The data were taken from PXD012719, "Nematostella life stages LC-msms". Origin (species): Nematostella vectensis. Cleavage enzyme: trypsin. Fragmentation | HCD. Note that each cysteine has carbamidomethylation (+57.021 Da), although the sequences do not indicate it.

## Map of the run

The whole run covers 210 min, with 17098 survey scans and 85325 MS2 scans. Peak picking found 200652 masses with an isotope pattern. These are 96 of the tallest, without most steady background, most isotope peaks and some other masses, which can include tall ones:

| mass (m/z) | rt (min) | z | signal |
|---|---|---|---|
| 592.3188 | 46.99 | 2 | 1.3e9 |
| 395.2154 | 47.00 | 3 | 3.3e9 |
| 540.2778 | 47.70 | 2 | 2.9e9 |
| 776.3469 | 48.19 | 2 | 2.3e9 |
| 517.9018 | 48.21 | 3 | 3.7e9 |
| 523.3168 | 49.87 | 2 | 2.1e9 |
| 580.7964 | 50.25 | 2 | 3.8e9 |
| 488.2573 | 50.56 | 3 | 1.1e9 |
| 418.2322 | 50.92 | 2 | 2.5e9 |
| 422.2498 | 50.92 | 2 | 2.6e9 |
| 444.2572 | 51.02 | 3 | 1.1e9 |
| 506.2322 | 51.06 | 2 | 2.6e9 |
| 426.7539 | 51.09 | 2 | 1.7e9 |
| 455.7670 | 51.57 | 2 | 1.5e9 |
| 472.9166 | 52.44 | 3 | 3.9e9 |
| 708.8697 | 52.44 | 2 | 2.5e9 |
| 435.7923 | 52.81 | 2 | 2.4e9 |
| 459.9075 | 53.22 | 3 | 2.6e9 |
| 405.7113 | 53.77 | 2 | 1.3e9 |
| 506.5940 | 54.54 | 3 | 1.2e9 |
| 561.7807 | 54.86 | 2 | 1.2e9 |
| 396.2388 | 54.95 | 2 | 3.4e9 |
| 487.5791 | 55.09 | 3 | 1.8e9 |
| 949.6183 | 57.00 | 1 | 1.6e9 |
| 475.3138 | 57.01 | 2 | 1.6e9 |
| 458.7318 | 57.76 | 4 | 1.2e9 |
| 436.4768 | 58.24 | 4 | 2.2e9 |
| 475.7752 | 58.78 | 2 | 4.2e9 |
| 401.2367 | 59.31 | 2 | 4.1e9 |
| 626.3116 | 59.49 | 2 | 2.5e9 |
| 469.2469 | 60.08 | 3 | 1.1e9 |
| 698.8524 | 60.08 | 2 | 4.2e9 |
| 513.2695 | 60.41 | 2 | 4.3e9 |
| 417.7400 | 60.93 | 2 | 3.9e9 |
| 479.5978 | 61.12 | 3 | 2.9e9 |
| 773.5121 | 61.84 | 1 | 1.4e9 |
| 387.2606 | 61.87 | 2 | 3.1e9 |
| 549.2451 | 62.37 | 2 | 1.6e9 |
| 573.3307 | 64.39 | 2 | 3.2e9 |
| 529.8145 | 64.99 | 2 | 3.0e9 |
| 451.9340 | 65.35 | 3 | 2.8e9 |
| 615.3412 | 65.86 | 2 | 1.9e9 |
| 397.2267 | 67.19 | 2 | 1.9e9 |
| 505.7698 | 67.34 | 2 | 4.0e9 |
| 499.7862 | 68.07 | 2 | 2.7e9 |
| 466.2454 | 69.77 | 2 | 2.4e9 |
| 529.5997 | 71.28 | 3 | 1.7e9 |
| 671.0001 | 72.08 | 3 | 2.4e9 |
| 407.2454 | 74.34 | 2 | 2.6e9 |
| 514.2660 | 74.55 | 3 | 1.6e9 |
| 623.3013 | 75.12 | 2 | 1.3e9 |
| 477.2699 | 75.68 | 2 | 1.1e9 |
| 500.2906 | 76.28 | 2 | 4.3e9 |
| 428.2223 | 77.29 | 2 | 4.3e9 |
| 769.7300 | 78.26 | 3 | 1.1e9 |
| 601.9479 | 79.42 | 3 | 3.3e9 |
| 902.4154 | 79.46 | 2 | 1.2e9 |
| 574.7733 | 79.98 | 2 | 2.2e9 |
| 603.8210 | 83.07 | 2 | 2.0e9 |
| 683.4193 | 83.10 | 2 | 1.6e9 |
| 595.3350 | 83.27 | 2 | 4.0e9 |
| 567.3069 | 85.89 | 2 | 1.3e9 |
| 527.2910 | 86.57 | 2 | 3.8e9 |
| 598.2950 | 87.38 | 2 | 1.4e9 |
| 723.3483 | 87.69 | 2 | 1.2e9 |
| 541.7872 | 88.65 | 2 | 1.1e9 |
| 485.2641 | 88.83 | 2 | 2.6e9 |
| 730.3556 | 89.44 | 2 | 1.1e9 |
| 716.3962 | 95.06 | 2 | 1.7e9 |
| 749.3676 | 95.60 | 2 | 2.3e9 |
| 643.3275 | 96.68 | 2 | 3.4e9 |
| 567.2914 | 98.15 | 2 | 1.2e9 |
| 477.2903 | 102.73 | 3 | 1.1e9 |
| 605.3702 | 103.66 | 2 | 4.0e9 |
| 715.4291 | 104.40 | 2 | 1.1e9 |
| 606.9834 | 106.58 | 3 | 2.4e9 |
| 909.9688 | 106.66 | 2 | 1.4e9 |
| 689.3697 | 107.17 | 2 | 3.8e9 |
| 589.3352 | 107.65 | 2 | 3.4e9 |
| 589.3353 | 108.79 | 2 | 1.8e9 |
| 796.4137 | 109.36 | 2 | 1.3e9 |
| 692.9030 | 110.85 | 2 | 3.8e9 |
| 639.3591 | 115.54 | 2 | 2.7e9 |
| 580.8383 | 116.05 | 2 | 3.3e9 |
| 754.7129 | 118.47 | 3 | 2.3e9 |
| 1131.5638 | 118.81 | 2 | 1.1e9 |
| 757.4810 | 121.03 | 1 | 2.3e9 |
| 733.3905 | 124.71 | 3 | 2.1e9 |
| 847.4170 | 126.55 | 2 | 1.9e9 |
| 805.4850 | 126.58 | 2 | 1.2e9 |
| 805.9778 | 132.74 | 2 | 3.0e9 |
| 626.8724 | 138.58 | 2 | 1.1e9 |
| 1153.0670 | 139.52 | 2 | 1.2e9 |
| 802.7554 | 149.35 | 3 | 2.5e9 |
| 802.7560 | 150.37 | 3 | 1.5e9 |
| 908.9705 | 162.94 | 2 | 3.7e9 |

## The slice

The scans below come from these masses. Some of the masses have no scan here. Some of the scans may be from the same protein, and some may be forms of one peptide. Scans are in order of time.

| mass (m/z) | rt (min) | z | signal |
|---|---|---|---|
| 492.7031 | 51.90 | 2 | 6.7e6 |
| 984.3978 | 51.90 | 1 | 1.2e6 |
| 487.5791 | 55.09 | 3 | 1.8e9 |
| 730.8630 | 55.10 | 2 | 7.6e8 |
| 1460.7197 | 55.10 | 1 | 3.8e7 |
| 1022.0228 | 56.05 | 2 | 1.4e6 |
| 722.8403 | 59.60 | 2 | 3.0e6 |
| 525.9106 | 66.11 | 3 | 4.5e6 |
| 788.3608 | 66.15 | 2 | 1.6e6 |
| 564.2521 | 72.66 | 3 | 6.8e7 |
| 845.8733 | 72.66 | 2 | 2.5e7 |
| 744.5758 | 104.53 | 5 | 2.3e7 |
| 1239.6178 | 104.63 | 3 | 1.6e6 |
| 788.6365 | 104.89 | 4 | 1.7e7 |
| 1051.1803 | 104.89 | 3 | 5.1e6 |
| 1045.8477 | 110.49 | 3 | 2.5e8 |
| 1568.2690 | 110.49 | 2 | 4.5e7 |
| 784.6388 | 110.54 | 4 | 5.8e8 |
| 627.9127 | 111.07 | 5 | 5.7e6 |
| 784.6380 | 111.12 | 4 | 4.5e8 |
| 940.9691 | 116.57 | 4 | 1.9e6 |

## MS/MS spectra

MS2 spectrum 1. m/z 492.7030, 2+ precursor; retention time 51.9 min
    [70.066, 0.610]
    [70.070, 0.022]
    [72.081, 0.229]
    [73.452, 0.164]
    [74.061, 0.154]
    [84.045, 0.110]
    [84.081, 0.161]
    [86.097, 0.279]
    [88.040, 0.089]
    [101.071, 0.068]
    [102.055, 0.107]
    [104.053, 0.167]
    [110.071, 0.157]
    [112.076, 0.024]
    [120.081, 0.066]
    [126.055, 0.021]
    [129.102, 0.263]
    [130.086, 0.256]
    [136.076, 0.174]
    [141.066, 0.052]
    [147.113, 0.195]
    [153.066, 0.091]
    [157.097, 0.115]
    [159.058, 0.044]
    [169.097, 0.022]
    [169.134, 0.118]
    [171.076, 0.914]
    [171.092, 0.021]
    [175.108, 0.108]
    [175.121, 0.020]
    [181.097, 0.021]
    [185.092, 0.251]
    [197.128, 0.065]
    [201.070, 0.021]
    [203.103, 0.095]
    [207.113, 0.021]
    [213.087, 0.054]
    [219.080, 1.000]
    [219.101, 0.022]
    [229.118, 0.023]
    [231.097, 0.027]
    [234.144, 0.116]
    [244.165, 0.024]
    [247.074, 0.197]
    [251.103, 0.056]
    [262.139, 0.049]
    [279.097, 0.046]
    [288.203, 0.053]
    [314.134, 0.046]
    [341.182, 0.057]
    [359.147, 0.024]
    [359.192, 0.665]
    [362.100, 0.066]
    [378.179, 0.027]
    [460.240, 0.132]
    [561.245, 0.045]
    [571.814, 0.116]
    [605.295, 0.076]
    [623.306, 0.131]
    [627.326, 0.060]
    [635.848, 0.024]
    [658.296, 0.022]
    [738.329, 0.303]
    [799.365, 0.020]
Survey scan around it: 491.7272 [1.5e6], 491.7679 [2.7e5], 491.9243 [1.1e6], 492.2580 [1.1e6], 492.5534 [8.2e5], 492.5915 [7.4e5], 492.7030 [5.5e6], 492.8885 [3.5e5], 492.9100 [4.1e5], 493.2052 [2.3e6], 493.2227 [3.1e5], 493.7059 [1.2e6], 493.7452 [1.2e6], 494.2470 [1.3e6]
Annotated peaks:
147.113 y1 +K
262.139 y2 +D
359.192 y3 +P
460.240 y4 +T
623.306 y5 +Y
738.329 y6 +D
247.074 b2 +DM
362.100 b3 +D
129.102 y1-18
130.086 y1-17
341.182 y3-18
605.295 y5-18
88.040 a1
219.080 a2
185.092 internal PD-28
213.087 internal PD
251.103 internal DY-28
279.097 internal DY
314.134 internal TPD
70.066 immonium P
74.061 immonium T
84.081 immonium K-17
104.053 immonium M
136.076 immonium Y
Candidate: DMDYTPDK, probability 99%
From: Vitellogenin (NEMVEDRAFT_v1g205229, A7S177)

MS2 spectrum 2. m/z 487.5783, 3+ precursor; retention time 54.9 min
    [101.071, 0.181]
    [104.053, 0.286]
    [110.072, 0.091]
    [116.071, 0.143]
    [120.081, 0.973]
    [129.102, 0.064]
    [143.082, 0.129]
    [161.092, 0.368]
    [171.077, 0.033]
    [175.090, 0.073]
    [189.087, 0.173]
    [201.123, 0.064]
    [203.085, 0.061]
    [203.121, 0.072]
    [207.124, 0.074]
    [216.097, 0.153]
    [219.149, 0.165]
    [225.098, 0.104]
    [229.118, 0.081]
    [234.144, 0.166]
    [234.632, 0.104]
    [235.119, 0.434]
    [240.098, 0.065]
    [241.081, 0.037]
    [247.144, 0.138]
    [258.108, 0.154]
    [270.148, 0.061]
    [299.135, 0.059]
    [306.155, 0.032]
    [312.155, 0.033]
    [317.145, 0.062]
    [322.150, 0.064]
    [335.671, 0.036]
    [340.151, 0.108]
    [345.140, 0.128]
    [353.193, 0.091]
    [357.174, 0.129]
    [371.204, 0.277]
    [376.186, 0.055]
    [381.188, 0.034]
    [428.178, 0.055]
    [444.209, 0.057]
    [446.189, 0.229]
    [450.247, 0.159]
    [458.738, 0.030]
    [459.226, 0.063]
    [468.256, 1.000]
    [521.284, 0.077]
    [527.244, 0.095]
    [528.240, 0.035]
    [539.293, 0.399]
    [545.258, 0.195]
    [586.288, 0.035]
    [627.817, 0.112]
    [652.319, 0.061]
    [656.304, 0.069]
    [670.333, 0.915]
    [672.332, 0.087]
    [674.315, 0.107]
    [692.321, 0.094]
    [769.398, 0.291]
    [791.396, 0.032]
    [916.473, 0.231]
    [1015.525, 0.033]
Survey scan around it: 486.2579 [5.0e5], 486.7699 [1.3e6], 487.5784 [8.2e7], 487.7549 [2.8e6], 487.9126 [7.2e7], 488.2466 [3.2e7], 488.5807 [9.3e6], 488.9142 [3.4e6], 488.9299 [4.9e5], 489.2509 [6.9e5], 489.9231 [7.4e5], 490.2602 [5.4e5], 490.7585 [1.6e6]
Annotated peaks:
234.144 y2 +SK
371.204 y3 +H
468.256 y4 +P
234.632 y4^2
539.293 y5 +A
270.148 y5^2
670.333 y6 +M
335.671 y6^2
769.398 y7 +V
916.473 y8 +F
458.738 y8^2
189.087 b2 +TS
317.145 b3 +Q
446.189 b4 +E
545.258 b5 +V
692.321 b6 +F
791.396 b7 +V
129.102 y1-18
353.193 y3-18
450.247 y4-18
521.284 y5-18
652.319 y6-18
627.817 y11-18^2
171.077 b2-18
299.135 b3-18
428.178 b4-18
527.244 b5-18
674.315 b6-18
161.092 a2
175.090 internal MA-28
201.123 internal EV-28
203.085 internal MA
207.124 internal PH-28
216.097 internal SQ
219.149 internal VF-28
225.098 internal HS
229.118 internal EV
235.119 internal PH
240.098 internal QE-18
247.144 internal VF
258.108 internal QE
306.155 internal APH
322.150 internal PHS
345.140 internal SQE
357.174 internal QEV
376.186 internal EVF
444.209 internal SQEV
101.071 immonium Q
104.053 immonium M
110.072 immonium H
120.081 immonium F
Candidate: TSQEVFVMAPHSK, probability 99%
From: Vitellogenin (NEMVEDRAFT_v1g205229, A7S177)

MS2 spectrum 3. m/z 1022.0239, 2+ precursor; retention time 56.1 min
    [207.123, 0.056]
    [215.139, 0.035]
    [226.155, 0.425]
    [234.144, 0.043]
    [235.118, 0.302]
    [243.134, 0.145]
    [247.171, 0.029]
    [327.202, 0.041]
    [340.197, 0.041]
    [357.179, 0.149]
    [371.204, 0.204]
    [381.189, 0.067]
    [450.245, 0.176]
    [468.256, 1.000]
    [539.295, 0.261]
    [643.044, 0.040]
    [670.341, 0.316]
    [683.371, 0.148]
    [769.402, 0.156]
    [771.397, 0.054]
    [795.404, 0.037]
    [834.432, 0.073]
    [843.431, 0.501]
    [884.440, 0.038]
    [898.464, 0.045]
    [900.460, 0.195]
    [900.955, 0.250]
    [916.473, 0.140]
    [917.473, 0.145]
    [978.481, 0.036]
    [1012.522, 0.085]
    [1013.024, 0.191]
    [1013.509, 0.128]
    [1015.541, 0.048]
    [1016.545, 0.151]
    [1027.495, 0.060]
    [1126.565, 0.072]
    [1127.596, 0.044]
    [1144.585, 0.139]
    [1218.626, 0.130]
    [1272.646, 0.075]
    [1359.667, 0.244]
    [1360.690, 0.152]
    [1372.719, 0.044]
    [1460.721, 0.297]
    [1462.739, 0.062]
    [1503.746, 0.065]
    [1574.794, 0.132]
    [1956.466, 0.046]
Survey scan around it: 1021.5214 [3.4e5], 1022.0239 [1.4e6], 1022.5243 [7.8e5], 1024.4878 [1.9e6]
Annotated peaks:
234.144 y2 +SK
371.204 y3 +H
468.256 y4 +P
539.295 y5 +A
670.341 y6 +M
769.402 y7 +V
916.473 y8 +F
1015.541 y9 +V
1144.585 y10 +E
1272.646 y11 +Q
1359.667 y12 +S
1460.721 y13 +T
843.431 y15^2 +PK
900.460 y16^2 +N
243.134 b2 +IE
357.179 b3 +N
683.371 b6 +PKT
898.464 b8 +SQ
1027.495 b9 +E
1126.565 b10 +V
1372.719 b12 +FV
1503.746 b13 +M
1574.794 b14 +A
450.245 y4-18
834.432 y15-18^2
215.139 a2
1012.522 precursor-18^2
1013.024 precursor-17^2
207.123 internal PH-28
226.155 internal PK
235.118 internal PH
327.202 internal PKT
340.197 internal NPK
900.955 y16^2 13C
917.473 y8 13C
1016.545 y9 13C
Candidate: IENPKTSQEVFVMAPHSK at M+1, probability 99%
From: Vitellogenin (NEMVEDRAFT_v1g205229, A7S177)

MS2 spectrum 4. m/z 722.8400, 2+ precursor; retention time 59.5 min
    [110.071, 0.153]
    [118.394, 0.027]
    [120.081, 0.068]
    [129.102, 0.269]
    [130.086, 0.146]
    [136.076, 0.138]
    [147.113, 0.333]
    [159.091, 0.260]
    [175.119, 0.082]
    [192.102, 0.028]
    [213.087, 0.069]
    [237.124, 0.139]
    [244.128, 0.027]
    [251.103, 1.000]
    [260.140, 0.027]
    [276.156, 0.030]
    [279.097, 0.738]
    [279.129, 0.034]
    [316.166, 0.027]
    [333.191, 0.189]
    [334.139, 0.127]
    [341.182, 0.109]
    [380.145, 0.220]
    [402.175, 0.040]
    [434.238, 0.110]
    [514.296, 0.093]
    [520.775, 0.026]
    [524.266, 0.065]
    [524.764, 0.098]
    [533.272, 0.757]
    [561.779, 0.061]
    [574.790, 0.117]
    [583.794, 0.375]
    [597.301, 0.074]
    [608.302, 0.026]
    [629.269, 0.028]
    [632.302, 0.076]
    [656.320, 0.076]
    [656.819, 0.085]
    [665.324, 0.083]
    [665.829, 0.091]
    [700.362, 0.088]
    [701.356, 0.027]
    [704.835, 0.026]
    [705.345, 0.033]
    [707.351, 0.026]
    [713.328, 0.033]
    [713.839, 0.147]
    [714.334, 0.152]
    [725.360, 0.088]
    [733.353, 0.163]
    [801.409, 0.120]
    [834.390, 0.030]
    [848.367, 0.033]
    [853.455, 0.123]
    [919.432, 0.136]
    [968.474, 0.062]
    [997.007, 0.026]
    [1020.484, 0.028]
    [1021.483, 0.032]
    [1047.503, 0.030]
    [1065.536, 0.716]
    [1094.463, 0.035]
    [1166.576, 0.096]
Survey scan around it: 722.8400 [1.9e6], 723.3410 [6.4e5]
Annotated peaks:
147.113 y1 +K
333.191 y2 +W
434.238 y3 +T
597.301 y4 +Y
725.360 y5 +Q
853.455 y6 +K
968.474 y7 +D
1065.536 y8 +P
533.272 y8^2
1166.576 y9 +T
583.794 y9^2
665.324 y10^2 +Y
279.097 b2 +DY
380.145 b3 +T
848.367 b7
129.102 y1-18
130.086 y1-17
316.166 y2-17
707.351 y5-18
524.266 y8-18^2
524.764 y8-17^2
574.790 y9-18^2
656.320 y10-18^2
656.819 y10-17^2
251.103 a2
713.839 precursor-18^2
714.334 precursor-17^2
213.087 internal PD
244.128 internal DK
341.182 internal PDK
632.302 internal PDKQY
733.353 internal PDKQYT
136.076 immonium Y
159.091 immonium W
665.829 y10^2 13C
Candidate: DYTPDKQYTWK, probability 99%
From: Vitellogenin (NEMVEDRAFT_v1g205229, A7S177)

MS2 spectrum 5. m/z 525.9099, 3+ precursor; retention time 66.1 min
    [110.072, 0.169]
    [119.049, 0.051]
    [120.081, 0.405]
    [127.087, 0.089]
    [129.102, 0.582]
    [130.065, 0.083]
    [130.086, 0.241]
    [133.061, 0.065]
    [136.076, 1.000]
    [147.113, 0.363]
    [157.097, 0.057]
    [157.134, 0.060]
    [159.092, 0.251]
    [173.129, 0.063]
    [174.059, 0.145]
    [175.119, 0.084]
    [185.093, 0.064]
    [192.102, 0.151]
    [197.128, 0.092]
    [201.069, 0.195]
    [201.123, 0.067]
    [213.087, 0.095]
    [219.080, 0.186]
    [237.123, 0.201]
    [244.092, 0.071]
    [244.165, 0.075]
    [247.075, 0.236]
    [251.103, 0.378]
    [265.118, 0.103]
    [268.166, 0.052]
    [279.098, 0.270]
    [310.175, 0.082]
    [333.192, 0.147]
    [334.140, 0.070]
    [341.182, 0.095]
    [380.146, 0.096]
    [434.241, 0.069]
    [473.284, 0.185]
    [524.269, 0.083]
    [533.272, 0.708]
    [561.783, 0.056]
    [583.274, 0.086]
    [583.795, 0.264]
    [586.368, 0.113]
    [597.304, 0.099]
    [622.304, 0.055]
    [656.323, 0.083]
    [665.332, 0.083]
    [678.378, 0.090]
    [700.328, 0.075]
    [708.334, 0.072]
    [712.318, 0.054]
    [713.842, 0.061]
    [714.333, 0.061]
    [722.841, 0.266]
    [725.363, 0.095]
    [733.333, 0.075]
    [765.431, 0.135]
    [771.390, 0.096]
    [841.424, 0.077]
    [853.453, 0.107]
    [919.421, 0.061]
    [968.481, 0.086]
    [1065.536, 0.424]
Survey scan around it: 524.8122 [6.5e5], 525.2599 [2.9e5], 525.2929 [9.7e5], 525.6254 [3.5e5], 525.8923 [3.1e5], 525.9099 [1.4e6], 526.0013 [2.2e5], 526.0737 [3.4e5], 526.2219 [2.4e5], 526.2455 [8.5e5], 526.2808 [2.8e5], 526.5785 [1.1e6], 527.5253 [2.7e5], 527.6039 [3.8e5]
Against scan 4, the neutral mass is about 131.04 Da heavier. Recurring here: scan 4's y4, y5, y6, y7, y8, y8^2, y9^2 and y10^2.
Annotated peaks:
147.113 y1 +K
333.192 y2 +W
434.241 y3 +T
597.304 y4 +Y
725.363 y5 +Q
853.453 y6 +K
968.481 y7 +D
1065.536 y8 +P
533.272 y8^2
583.795 y9^2 +T
665.332 y10^2 +Y
722.841 y11^2 +D
247.075 b2 +MD
129.102 y1-18
130.086 y1-17
708.334 y5-17
524.269 y8-18^2
656.323 y10-18^2
713.842 y11-18^2
714.333 y11-17^2
219.080 a2
185.093 internal PD-28
213.087 internal PD
237.123 internal YT-28
251.103 internal DY-28
265.118 internal YT
279.098 internal DY
341.182 internal PDK
380.146 internal DYT
136.076 immonium Y
159.092 immonium W
Candidate: MDYTPDKQYTWK, probability 99%
From: Vitellogenin (NEMVEDRAFT_v1g205229, A7S177)

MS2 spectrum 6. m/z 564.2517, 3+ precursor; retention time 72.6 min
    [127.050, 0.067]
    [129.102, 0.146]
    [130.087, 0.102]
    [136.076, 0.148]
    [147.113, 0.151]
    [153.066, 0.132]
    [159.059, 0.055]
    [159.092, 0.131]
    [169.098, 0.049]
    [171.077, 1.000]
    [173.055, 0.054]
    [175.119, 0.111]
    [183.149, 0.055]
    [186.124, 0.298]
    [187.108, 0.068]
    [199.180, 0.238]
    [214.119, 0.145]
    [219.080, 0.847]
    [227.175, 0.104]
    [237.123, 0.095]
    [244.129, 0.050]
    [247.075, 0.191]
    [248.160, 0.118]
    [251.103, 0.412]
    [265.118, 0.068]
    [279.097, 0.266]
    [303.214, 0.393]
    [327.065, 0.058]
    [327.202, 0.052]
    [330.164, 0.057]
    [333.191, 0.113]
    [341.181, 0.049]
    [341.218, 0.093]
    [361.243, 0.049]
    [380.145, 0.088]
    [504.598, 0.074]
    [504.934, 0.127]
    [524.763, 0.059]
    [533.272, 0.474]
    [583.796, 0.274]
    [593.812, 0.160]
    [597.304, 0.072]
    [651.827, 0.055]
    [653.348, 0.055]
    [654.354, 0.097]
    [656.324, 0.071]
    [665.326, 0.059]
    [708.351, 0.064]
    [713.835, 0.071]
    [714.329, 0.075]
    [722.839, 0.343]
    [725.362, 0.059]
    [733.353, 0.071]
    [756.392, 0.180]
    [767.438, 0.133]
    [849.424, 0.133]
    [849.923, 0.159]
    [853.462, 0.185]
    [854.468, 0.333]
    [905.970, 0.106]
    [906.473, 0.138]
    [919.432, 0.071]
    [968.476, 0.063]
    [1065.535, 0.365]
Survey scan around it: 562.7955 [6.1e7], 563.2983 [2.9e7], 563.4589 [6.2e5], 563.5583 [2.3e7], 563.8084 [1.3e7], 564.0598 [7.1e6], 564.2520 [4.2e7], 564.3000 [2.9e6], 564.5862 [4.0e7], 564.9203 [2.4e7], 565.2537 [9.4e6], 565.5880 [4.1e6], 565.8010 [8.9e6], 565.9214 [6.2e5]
Relative to scan 5, this peptide measures about 115.03 Da heavier. Recurring here: that scan's y5, y6, y7, y8, y8^2, y9^2, y10^2 and y11^2.
Annotated peaks:
147.113 y1 +K
333.191 y2 +W
597.304 y4 +YT
725.362 y5 +Q
853.462 y6 +K
968.476 y7 +D
1065.535 y8 +P
533.272 y8^2
583.796 y9^2 +T
665.326 y10^2 +Y
722.839 y11^2 +D
247.075 b2 +DM
129.102 y1-18
130.087 y1-17
524.763 y8-17^2
656.324 y10-18^2
713.835 y11-18^2
714.329 y11-17^2
219.080 a2
341.181 internal PDK
380.145 internal DYT
733.353 internal PDKQYT
136.076 immonium Y
159.092 immonium W
Candidate: DMDYTPDKQYTWK, probability 99%
From: Vitellogenin (NEMVEDRAFT_v1g205229, A7S177)

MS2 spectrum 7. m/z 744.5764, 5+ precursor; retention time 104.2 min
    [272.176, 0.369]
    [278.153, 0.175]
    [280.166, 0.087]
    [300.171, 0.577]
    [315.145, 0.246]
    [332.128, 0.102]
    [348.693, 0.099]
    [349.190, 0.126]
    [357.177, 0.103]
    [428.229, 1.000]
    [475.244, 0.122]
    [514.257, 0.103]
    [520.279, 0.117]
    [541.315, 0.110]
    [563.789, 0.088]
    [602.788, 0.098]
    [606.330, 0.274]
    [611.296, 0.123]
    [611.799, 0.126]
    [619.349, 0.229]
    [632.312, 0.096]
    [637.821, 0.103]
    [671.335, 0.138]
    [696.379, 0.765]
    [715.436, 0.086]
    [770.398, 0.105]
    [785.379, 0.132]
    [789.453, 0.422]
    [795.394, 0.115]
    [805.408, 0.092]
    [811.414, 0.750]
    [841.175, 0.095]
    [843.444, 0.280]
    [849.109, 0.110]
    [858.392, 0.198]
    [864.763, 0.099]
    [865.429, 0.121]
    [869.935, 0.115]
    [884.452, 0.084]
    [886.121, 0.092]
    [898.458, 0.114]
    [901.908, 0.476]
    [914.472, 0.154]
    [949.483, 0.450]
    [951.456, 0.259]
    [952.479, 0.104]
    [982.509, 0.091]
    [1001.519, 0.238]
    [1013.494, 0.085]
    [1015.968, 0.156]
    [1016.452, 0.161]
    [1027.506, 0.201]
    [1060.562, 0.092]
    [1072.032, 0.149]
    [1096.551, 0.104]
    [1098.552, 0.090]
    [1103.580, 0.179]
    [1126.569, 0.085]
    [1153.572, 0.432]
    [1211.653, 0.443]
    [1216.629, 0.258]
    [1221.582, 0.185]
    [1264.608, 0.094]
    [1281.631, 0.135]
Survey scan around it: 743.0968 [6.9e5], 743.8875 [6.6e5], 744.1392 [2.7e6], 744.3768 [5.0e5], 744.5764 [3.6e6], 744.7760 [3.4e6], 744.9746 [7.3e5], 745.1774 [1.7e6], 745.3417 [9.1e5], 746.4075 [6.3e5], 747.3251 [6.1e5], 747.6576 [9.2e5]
Annotated peaks:
278.153 y2 +MK
520.279 y4 +EI
619.349 y5 +V
789.453 y7 +GI
949.483 y8 +C
475.244 y8^2
1096.551 y9 +F
1153.572 y10 +G
1281.631 y11 +Q
1072.032 y19^2
357.177 b3 +IEN
770.398 b7
898.458 b8 +Q
1027.506 b9 +E
514.257 b9^2
1126.569 b10 +V
563.789 b10^2
1264.608 y11-17
632.312 y11-18^2
1098.552 y20-18^2
671.335 internal PKTSQE
Candidate: IENPKTSQEVFVMAPHSKDPSIQGFCGIVEIMK at M+2, probability 90%
From: Vitellogenin (NEMVEDRAFT_v1g205229, A7S177)

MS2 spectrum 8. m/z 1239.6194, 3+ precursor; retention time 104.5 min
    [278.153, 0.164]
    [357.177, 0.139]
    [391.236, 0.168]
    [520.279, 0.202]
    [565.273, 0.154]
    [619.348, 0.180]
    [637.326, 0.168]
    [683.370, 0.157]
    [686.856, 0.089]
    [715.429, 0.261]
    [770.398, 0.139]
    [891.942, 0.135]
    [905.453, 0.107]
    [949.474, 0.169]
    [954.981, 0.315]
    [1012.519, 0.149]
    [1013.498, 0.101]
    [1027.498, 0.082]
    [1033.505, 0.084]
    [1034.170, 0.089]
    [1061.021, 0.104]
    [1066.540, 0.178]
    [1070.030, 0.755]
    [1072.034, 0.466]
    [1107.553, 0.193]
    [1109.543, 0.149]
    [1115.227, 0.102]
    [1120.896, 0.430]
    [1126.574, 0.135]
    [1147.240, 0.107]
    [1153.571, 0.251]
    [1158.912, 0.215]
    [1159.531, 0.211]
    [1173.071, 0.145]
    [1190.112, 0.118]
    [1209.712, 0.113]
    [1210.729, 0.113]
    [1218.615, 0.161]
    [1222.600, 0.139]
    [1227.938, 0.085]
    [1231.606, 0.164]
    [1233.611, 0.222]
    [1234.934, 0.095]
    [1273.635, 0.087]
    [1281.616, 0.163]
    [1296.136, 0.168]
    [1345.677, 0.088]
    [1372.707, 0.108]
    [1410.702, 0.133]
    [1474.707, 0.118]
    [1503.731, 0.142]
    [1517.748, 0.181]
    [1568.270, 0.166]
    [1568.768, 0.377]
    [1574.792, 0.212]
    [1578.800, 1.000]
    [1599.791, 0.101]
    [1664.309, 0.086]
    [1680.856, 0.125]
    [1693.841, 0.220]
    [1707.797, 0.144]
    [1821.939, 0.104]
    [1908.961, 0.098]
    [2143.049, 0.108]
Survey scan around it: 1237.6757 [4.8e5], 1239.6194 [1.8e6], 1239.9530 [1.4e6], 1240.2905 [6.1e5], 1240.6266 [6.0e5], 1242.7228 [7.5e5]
Annotated peaks:
278.153 y2 +MK
391.236 y3 +I
520.279 y4 +E
619.348 y5 +V
949.474 y8 +CGI
1153.571 y10 +GF
1281.616 y11 +Q
1578.800 y14 +PSI
1693.841 y15 +D
1821.939 y16 +K
1908.961 y17 +S
954.981 y17^2
2143.049 y19 +PH
1072.034 y19^2
1107.553 y20^2 +A
1173.071 y21^2 +M
1222.600 y22^2 +V
1296.136 y23^2 +F
1345.677 y24^2 +V
1517.748 y27^2 +SQE
1568.270 y28^2 +T
1680.856 y30^2 +PK
1120.896 y30^3
1158.912 y31^3 +N
357.177 b3 +IEN
683.370 b6 +PKT
770.398 b7 +S
1027.498 b9 +QE
1126.574 b10 +V
1273.635 b11 +F
637.326 b11^2
1372.707 b12 +V
686.856 b12^2
1503.731 b13 +M
1574.792 b14 +A
1012.519 b18^2
1070.030 b19^2 +D
1218.615 b22^2 +PSI
1109.543 b10-17
1061.021 b19-18^2
1233.611 precursor-18^3
565.273 internal PHSKD
1568.768 y28^2 13C
Candidate: IENPKTSQEVFVMAPHSKDPSIQGFCGIVEIMK, probability 99%
From: Vitellogenin (NEMVEDRAFT_v1g205229, A7S177)

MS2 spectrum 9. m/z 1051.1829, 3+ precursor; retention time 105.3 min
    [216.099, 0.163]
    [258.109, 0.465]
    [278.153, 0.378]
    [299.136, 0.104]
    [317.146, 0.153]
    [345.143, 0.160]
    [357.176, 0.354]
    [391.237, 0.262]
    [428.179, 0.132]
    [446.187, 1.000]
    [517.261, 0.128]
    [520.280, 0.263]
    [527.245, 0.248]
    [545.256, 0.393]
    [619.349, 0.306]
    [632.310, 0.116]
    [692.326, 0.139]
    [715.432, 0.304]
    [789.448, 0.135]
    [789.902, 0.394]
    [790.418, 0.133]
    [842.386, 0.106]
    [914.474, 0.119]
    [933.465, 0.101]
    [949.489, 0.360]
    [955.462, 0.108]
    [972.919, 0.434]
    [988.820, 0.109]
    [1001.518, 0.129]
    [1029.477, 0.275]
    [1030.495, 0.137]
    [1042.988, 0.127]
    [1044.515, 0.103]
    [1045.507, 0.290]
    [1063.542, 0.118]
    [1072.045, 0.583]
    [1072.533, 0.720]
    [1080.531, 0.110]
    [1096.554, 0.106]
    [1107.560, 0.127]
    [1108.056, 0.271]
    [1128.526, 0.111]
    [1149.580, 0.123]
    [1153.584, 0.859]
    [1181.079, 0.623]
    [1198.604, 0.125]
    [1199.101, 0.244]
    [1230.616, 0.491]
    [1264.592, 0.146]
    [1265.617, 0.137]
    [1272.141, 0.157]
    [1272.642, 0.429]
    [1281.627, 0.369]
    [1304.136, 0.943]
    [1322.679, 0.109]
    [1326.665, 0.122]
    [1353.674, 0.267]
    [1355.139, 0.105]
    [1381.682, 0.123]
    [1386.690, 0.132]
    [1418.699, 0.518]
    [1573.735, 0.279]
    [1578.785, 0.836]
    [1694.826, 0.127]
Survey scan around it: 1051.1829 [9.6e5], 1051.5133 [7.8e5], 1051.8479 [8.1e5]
Against scan 8, this peptide measures about 565.31 Da lighter. The peaks in common include scan 8's y4, y5, y8, y10, y11, y14, y19^2 and y20^2.
Annotated peaks:
278.153 y2 +MK
391.237 y3 +I
520.280 y4 +E
619.349 y5 +V
789.448 y7 +GI
949.489 y8 +C
1096.554 y9 +F
1153.584 y10 +G
1281.627 y11 +Q
1578.785 y14 +PSI
789.902 y14^2
1072.045 y19^2
1107.560 y20^2 +A
1181.079 y21^2 +M(ox)
1230.616 y22^2 +V
1304.136 y23^2 +F
1353.674 y24^2 +V
317.146 b3 +TSQ
446.187 b4 +E
545.256 b5 +V
692.326 b6 +F
1573.735 b14
1264.592 y11-17
632.310 y11-18^2
1063.542 y19-17^2
1198.604 y22-64^2
1272.141 y23-64^2
299.136 b3-18
428.179 b4-18
527.245 b5-18
517.261 a5
1045.507 precursor-17^3
216.099 internal SQ
258.109 internal QE
345.143 internal SQE
357.176 internal QEV
1108.056 y20^2 13C
1199.101 y22-64^2 13C
1272.642 y23-64^2 13C
Candidate: TSQEVFVM(ox)APHSKDPSIQGFCGIVEIMK, probability 99%
From: Vitellogenin (NEMVEDRAFT_v1g205229, A7S177)

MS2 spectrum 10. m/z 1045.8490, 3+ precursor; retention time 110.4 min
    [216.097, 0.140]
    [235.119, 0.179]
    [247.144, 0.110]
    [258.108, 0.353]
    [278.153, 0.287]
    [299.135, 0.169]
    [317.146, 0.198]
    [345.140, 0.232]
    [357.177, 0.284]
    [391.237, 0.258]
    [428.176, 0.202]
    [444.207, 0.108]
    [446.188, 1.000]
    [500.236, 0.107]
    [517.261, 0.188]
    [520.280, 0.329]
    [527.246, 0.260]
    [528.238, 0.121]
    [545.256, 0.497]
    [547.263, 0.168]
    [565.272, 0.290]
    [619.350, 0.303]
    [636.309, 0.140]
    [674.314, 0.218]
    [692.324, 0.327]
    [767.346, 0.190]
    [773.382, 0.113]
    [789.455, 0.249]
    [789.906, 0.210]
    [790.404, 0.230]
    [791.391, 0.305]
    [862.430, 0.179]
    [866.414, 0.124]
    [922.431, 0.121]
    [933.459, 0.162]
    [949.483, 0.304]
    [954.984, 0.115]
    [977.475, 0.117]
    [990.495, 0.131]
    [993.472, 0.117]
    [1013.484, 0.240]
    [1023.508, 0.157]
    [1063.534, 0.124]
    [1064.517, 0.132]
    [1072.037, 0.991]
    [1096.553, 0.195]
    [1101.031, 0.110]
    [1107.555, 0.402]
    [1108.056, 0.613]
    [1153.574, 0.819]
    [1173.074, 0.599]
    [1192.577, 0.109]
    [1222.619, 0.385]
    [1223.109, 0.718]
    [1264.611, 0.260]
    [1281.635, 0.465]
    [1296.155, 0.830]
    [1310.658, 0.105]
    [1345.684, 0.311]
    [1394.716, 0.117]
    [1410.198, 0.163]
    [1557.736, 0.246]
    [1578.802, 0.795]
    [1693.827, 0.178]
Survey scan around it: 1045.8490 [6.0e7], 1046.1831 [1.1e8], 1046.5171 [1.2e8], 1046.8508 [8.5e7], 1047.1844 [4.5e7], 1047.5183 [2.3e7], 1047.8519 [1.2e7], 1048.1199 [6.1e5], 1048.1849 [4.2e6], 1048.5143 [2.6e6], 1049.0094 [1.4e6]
Compared with scan 9, the neutral mass is about 16.00 Da lighter. Recurring here: scan 9's y8, y9, y10, y11, y14, y14^2, y19^2 and y20^2. Shifted by that mass, divided by the ion's charge: that scan's b14 to 1557.736, y21^2 to 1173.074, y22^2 to 1222.619, y23^2 to 1296.155, y24^2 to 1345.684.
Annotated peaks:
278.153 y2 +MK
391.237 y3 +I
520.280 y4 +E
619.350 y5 +V
789.455 y7 +GI
949.483 y8 +C
1096.553 y9 +F
1153.574 y10 +G
1281.635 y11 +Q
1394.716 y12 +I
1578.802 y14 +PS
789.906 y14^2
1693.827 y15 +D
954.984 y17^2 +SK
1023.508 y18^2 +H
1072.037 y19^2 +P
1107.555 y20^2 +A
1173.074 y21^2 +M
1222.619 y22^2 +V
1296.155 y23^2 +F
1345.684 y24^2 +V
1410.198 y25^2 +E
317.146 b3 +TSQ
446.188 b4 +E
545.256 b5 +V
692.324 b6 +F
791.391 b7 +V
922.431 b8 +M
993.472 b9 +A
1557.736 b14
1264.611 y11-17
1063.534 y19-17^2
299.135 b3-18
428.176 b4-18
527.246 b5-18
674.314 b6-18
773.382 b7-18
517.261 a5
216.097 internal SQ
235.119 internal PH
247.144 internal VF
258.108 internal QE
345.140 internal SQE
357.177 internal QEV
444.207 internal SQEV
565.272 internal PHSKD
790.404 y14^2 13C
1108.056 y20^2 13C
Candidate: TSQEVFVMAPHSKDPSIQGFCGIVEIMK, probability 99%
From: Vitellogenin (NEMVEDRAFT_v1g205229, A7S177)

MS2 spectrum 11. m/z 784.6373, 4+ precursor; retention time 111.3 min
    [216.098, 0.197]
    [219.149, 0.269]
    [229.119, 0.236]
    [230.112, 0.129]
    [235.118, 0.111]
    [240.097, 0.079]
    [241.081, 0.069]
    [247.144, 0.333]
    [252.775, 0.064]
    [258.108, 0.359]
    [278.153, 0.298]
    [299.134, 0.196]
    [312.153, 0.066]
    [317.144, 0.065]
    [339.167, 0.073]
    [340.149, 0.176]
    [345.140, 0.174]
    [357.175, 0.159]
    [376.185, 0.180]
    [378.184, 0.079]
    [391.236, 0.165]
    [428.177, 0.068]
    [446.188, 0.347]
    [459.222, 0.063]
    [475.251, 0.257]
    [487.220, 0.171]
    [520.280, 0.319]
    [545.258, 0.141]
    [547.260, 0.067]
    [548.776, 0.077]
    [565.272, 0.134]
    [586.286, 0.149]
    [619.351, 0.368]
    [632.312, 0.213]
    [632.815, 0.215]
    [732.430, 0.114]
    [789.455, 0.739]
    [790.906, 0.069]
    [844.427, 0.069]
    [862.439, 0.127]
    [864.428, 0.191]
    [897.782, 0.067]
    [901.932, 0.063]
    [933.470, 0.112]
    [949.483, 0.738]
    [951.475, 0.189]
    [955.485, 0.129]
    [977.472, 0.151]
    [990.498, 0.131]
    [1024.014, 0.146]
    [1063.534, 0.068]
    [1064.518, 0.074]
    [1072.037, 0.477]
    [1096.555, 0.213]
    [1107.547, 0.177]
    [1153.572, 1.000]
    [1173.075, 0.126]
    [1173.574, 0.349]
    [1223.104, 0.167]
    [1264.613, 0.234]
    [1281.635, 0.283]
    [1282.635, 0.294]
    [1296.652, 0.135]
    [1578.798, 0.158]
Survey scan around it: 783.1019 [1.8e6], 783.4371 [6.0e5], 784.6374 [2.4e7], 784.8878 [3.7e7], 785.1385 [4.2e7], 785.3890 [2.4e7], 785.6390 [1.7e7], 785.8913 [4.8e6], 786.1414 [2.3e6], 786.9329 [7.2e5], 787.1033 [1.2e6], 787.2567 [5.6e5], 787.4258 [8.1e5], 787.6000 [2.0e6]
Same neutral mass as scan 10, in a different charge state. Recurring here: scan 10's y8, y9, y10, y11, y14, y19^2, y20^2 and y21^2.
Annotated peaks:
278.153 y2 +MK
391.236 y3 +I
520.280 y4 +E
619.351 y5 +V
732.430 y6 +I
789.455 y7 +G
949.483 y8 +C
475.251 y8^2
1096.555 y9 +F
548.776 y9^2
1153.572 y10 +G
1281.635 y11 +Q
1578.798 y14 +PSI
1072.037 y19^2
1107.547 y20^2 +A
1173.075 y21^2 +M
864.428 y23^3 +FV
317.144 b3 +TSQ
446.188 b4 +E
545.258 b5 +V
1264.613 y11-17
632.312 y11-18^2
632.815 y11-17^2
1063.534 y19-17^2
299.134 b3-18
428.177 b4-18
216.098 internal SQ
219.149 internal VF-28
229.119 internal EV
230.112 internal QE-28
235.118 internal PH
240.097 internal QE-18
247.144 internal VF
258.108 internal QE
339.167 internal QEV-18
345.140 internal SQE
357.175 internal QEV
376.185 internal EVF
378.184 internal FVM
565.272 internal PHSKD
1282.635 y11 13C
Candidate: TSQEVFVMAPHSKDPSIQGFCGIVEIMK, probability 99%
From: Vitellogenin (NEMVEDRAFT_v1g205229, A7S177)

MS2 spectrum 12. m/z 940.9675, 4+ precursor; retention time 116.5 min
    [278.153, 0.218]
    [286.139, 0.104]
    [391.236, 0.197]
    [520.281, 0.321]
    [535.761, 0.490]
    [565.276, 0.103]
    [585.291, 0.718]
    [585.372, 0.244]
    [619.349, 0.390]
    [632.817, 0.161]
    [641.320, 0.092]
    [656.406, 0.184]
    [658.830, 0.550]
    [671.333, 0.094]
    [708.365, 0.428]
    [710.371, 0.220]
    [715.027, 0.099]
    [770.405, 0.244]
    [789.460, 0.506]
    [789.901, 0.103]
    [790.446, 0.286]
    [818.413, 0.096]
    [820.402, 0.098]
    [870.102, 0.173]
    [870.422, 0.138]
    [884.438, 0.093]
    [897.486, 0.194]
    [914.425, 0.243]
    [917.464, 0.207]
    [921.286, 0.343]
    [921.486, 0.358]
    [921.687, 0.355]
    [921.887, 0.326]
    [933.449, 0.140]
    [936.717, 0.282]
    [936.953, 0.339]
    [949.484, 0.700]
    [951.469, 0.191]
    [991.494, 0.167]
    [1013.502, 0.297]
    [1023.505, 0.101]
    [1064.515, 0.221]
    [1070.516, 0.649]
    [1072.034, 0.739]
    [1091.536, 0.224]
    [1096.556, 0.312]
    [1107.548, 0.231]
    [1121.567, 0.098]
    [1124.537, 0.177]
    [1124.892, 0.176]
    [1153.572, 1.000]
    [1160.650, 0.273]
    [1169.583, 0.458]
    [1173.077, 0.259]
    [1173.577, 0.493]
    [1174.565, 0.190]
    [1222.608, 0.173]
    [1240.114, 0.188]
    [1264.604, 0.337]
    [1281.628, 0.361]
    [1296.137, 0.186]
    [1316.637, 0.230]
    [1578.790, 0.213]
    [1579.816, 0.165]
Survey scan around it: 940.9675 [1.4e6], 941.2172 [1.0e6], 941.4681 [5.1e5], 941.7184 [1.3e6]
Annotated peaks:
278.153 y2 +MK
391.236 y3 +I
520.281 y4 +E
619.349 y5 +V
789.460 y7 +GI
949.484 y8 +C
1096.556 y9 +F
1153.572 y10 +G
1281.628 y11 +Q
641.320 y11^2
1578.790 y14 +PSI
789.901 y14^2
1023.505 y18^2
1072.034 y19^2 +P
715.027 y19^3
1107.548 y20^2 +A
1173.077 y21^2 +M
1222.608 y22^2 +V
1296.137 y23^2 +F
1173.577 y31^3
870.102 b23^3
1264.604 y11-17
632.817 y11-17^2
936.717 precursor-17^4
565.276 internal PHSKD
Candidate: IENP(ox)K(fo)TSQEVFVMAPHSKDPSIQGFCGIVEIMK, probability 30%
From: Vitellogenin (NEMVEDRAFT_v1g205229, A7S177), if the peptide is right

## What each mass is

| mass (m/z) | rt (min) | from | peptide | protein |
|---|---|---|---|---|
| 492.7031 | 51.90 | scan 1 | DMDYTPDK | Vitellogenin (A7S177) |
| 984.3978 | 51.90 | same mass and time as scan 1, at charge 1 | DMDYTPDK | Vitellogenin (A7S177) |
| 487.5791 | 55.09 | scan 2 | TSQEVFVMAPHSK | Vitellogenin (A7S177) |
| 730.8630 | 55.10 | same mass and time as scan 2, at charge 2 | TSQEVFVMAPHSK | Vitellogenin (A7S177) |
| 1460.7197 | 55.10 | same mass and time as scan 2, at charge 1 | TSQEVFVMAPHSK | Vitellogenin (A7S177) |
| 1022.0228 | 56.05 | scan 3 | IENPKTSQEVFVMAPHSK at M+1 | Vitellogenin (A7S177) |
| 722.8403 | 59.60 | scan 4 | DYTPDKQYTWK | Vitellogenin (A7S177) |
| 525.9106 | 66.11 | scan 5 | MDYTPDKQYTWK | Vitellogenin (A7S177) |
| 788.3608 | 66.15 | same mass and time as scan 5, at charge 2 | MDYTPDKQYTWK | Vitellogenin (A7S177) |
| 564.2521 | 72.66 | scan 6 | DMDYTPDKQYTWK | Vitellogenin (A7S177) |
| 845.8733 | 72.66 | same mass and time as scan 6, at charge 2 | DMDYTPDKQYTWK | Vitellogenin (A7S177) |
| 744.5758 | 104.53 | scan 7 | IENPKTSQEVFVMAPHSKDPSIQGFCGIVEIMK at M+2 | Vitellogenin (A7S177) |
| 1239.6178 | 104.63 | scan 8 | IENPKTSQEVFVMAPHSKDPSIQGFCGIVEIMK | Vitellogenin (A7S177) |
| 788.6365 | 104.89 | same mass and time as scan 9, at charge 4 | TSQEVFVM(ox)APHSKDPSIQGFCGIVEIMK | Vitellogenin (A7S177) |
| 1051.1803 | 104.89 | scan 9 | TSQEVFVM(ox)APHSKDPSIQGFCGIVEIMK | Vitellogenin (A7S177) |
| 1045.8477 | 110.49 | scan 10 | TSQEVFVMAPHSKDPSIQGFCGIVEIMK | Vitellogenin (A7S177) |
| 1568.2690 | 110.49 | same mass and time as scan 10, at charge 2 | TSQEVFVMAPHSKDPSIQGFCGIVEIMK | Vitellogenin (A7S177) |
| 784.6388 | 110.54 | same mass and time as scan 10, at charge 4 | TSQEVFVMAPHSKDPSIQGFCGIVEIMK | Vitellogenin (A7S177) |
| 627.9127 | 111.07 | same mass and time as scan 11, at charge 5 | TSQEVFVMAPHSKDPSIQGFCGIVEIMK | Vitellogenin (A7S177) |
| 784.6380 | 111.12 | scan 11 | TSQEVFVMAPHSKDPSIQGFCGIVEIMK | Vitellogenin (A7S177) |
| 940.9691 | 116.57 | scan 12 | IENP(ox)K(fo)TSQEVFVMAPHSKDPSIQGFCGIVEIMK (only a guess) | Vitellogenin (A7S177), if the peptide is right |

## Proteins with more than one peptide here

- Scans 1, 2, 3, 4, 5, 6, 7, 8, 9, 10 and 11: 8 peptides of Vitellogenin (NEMVEDRAFT_v1g205229, A7S177). These scans cover residues 996-1041 of its 1488 residues. Scan 12 may belong here too.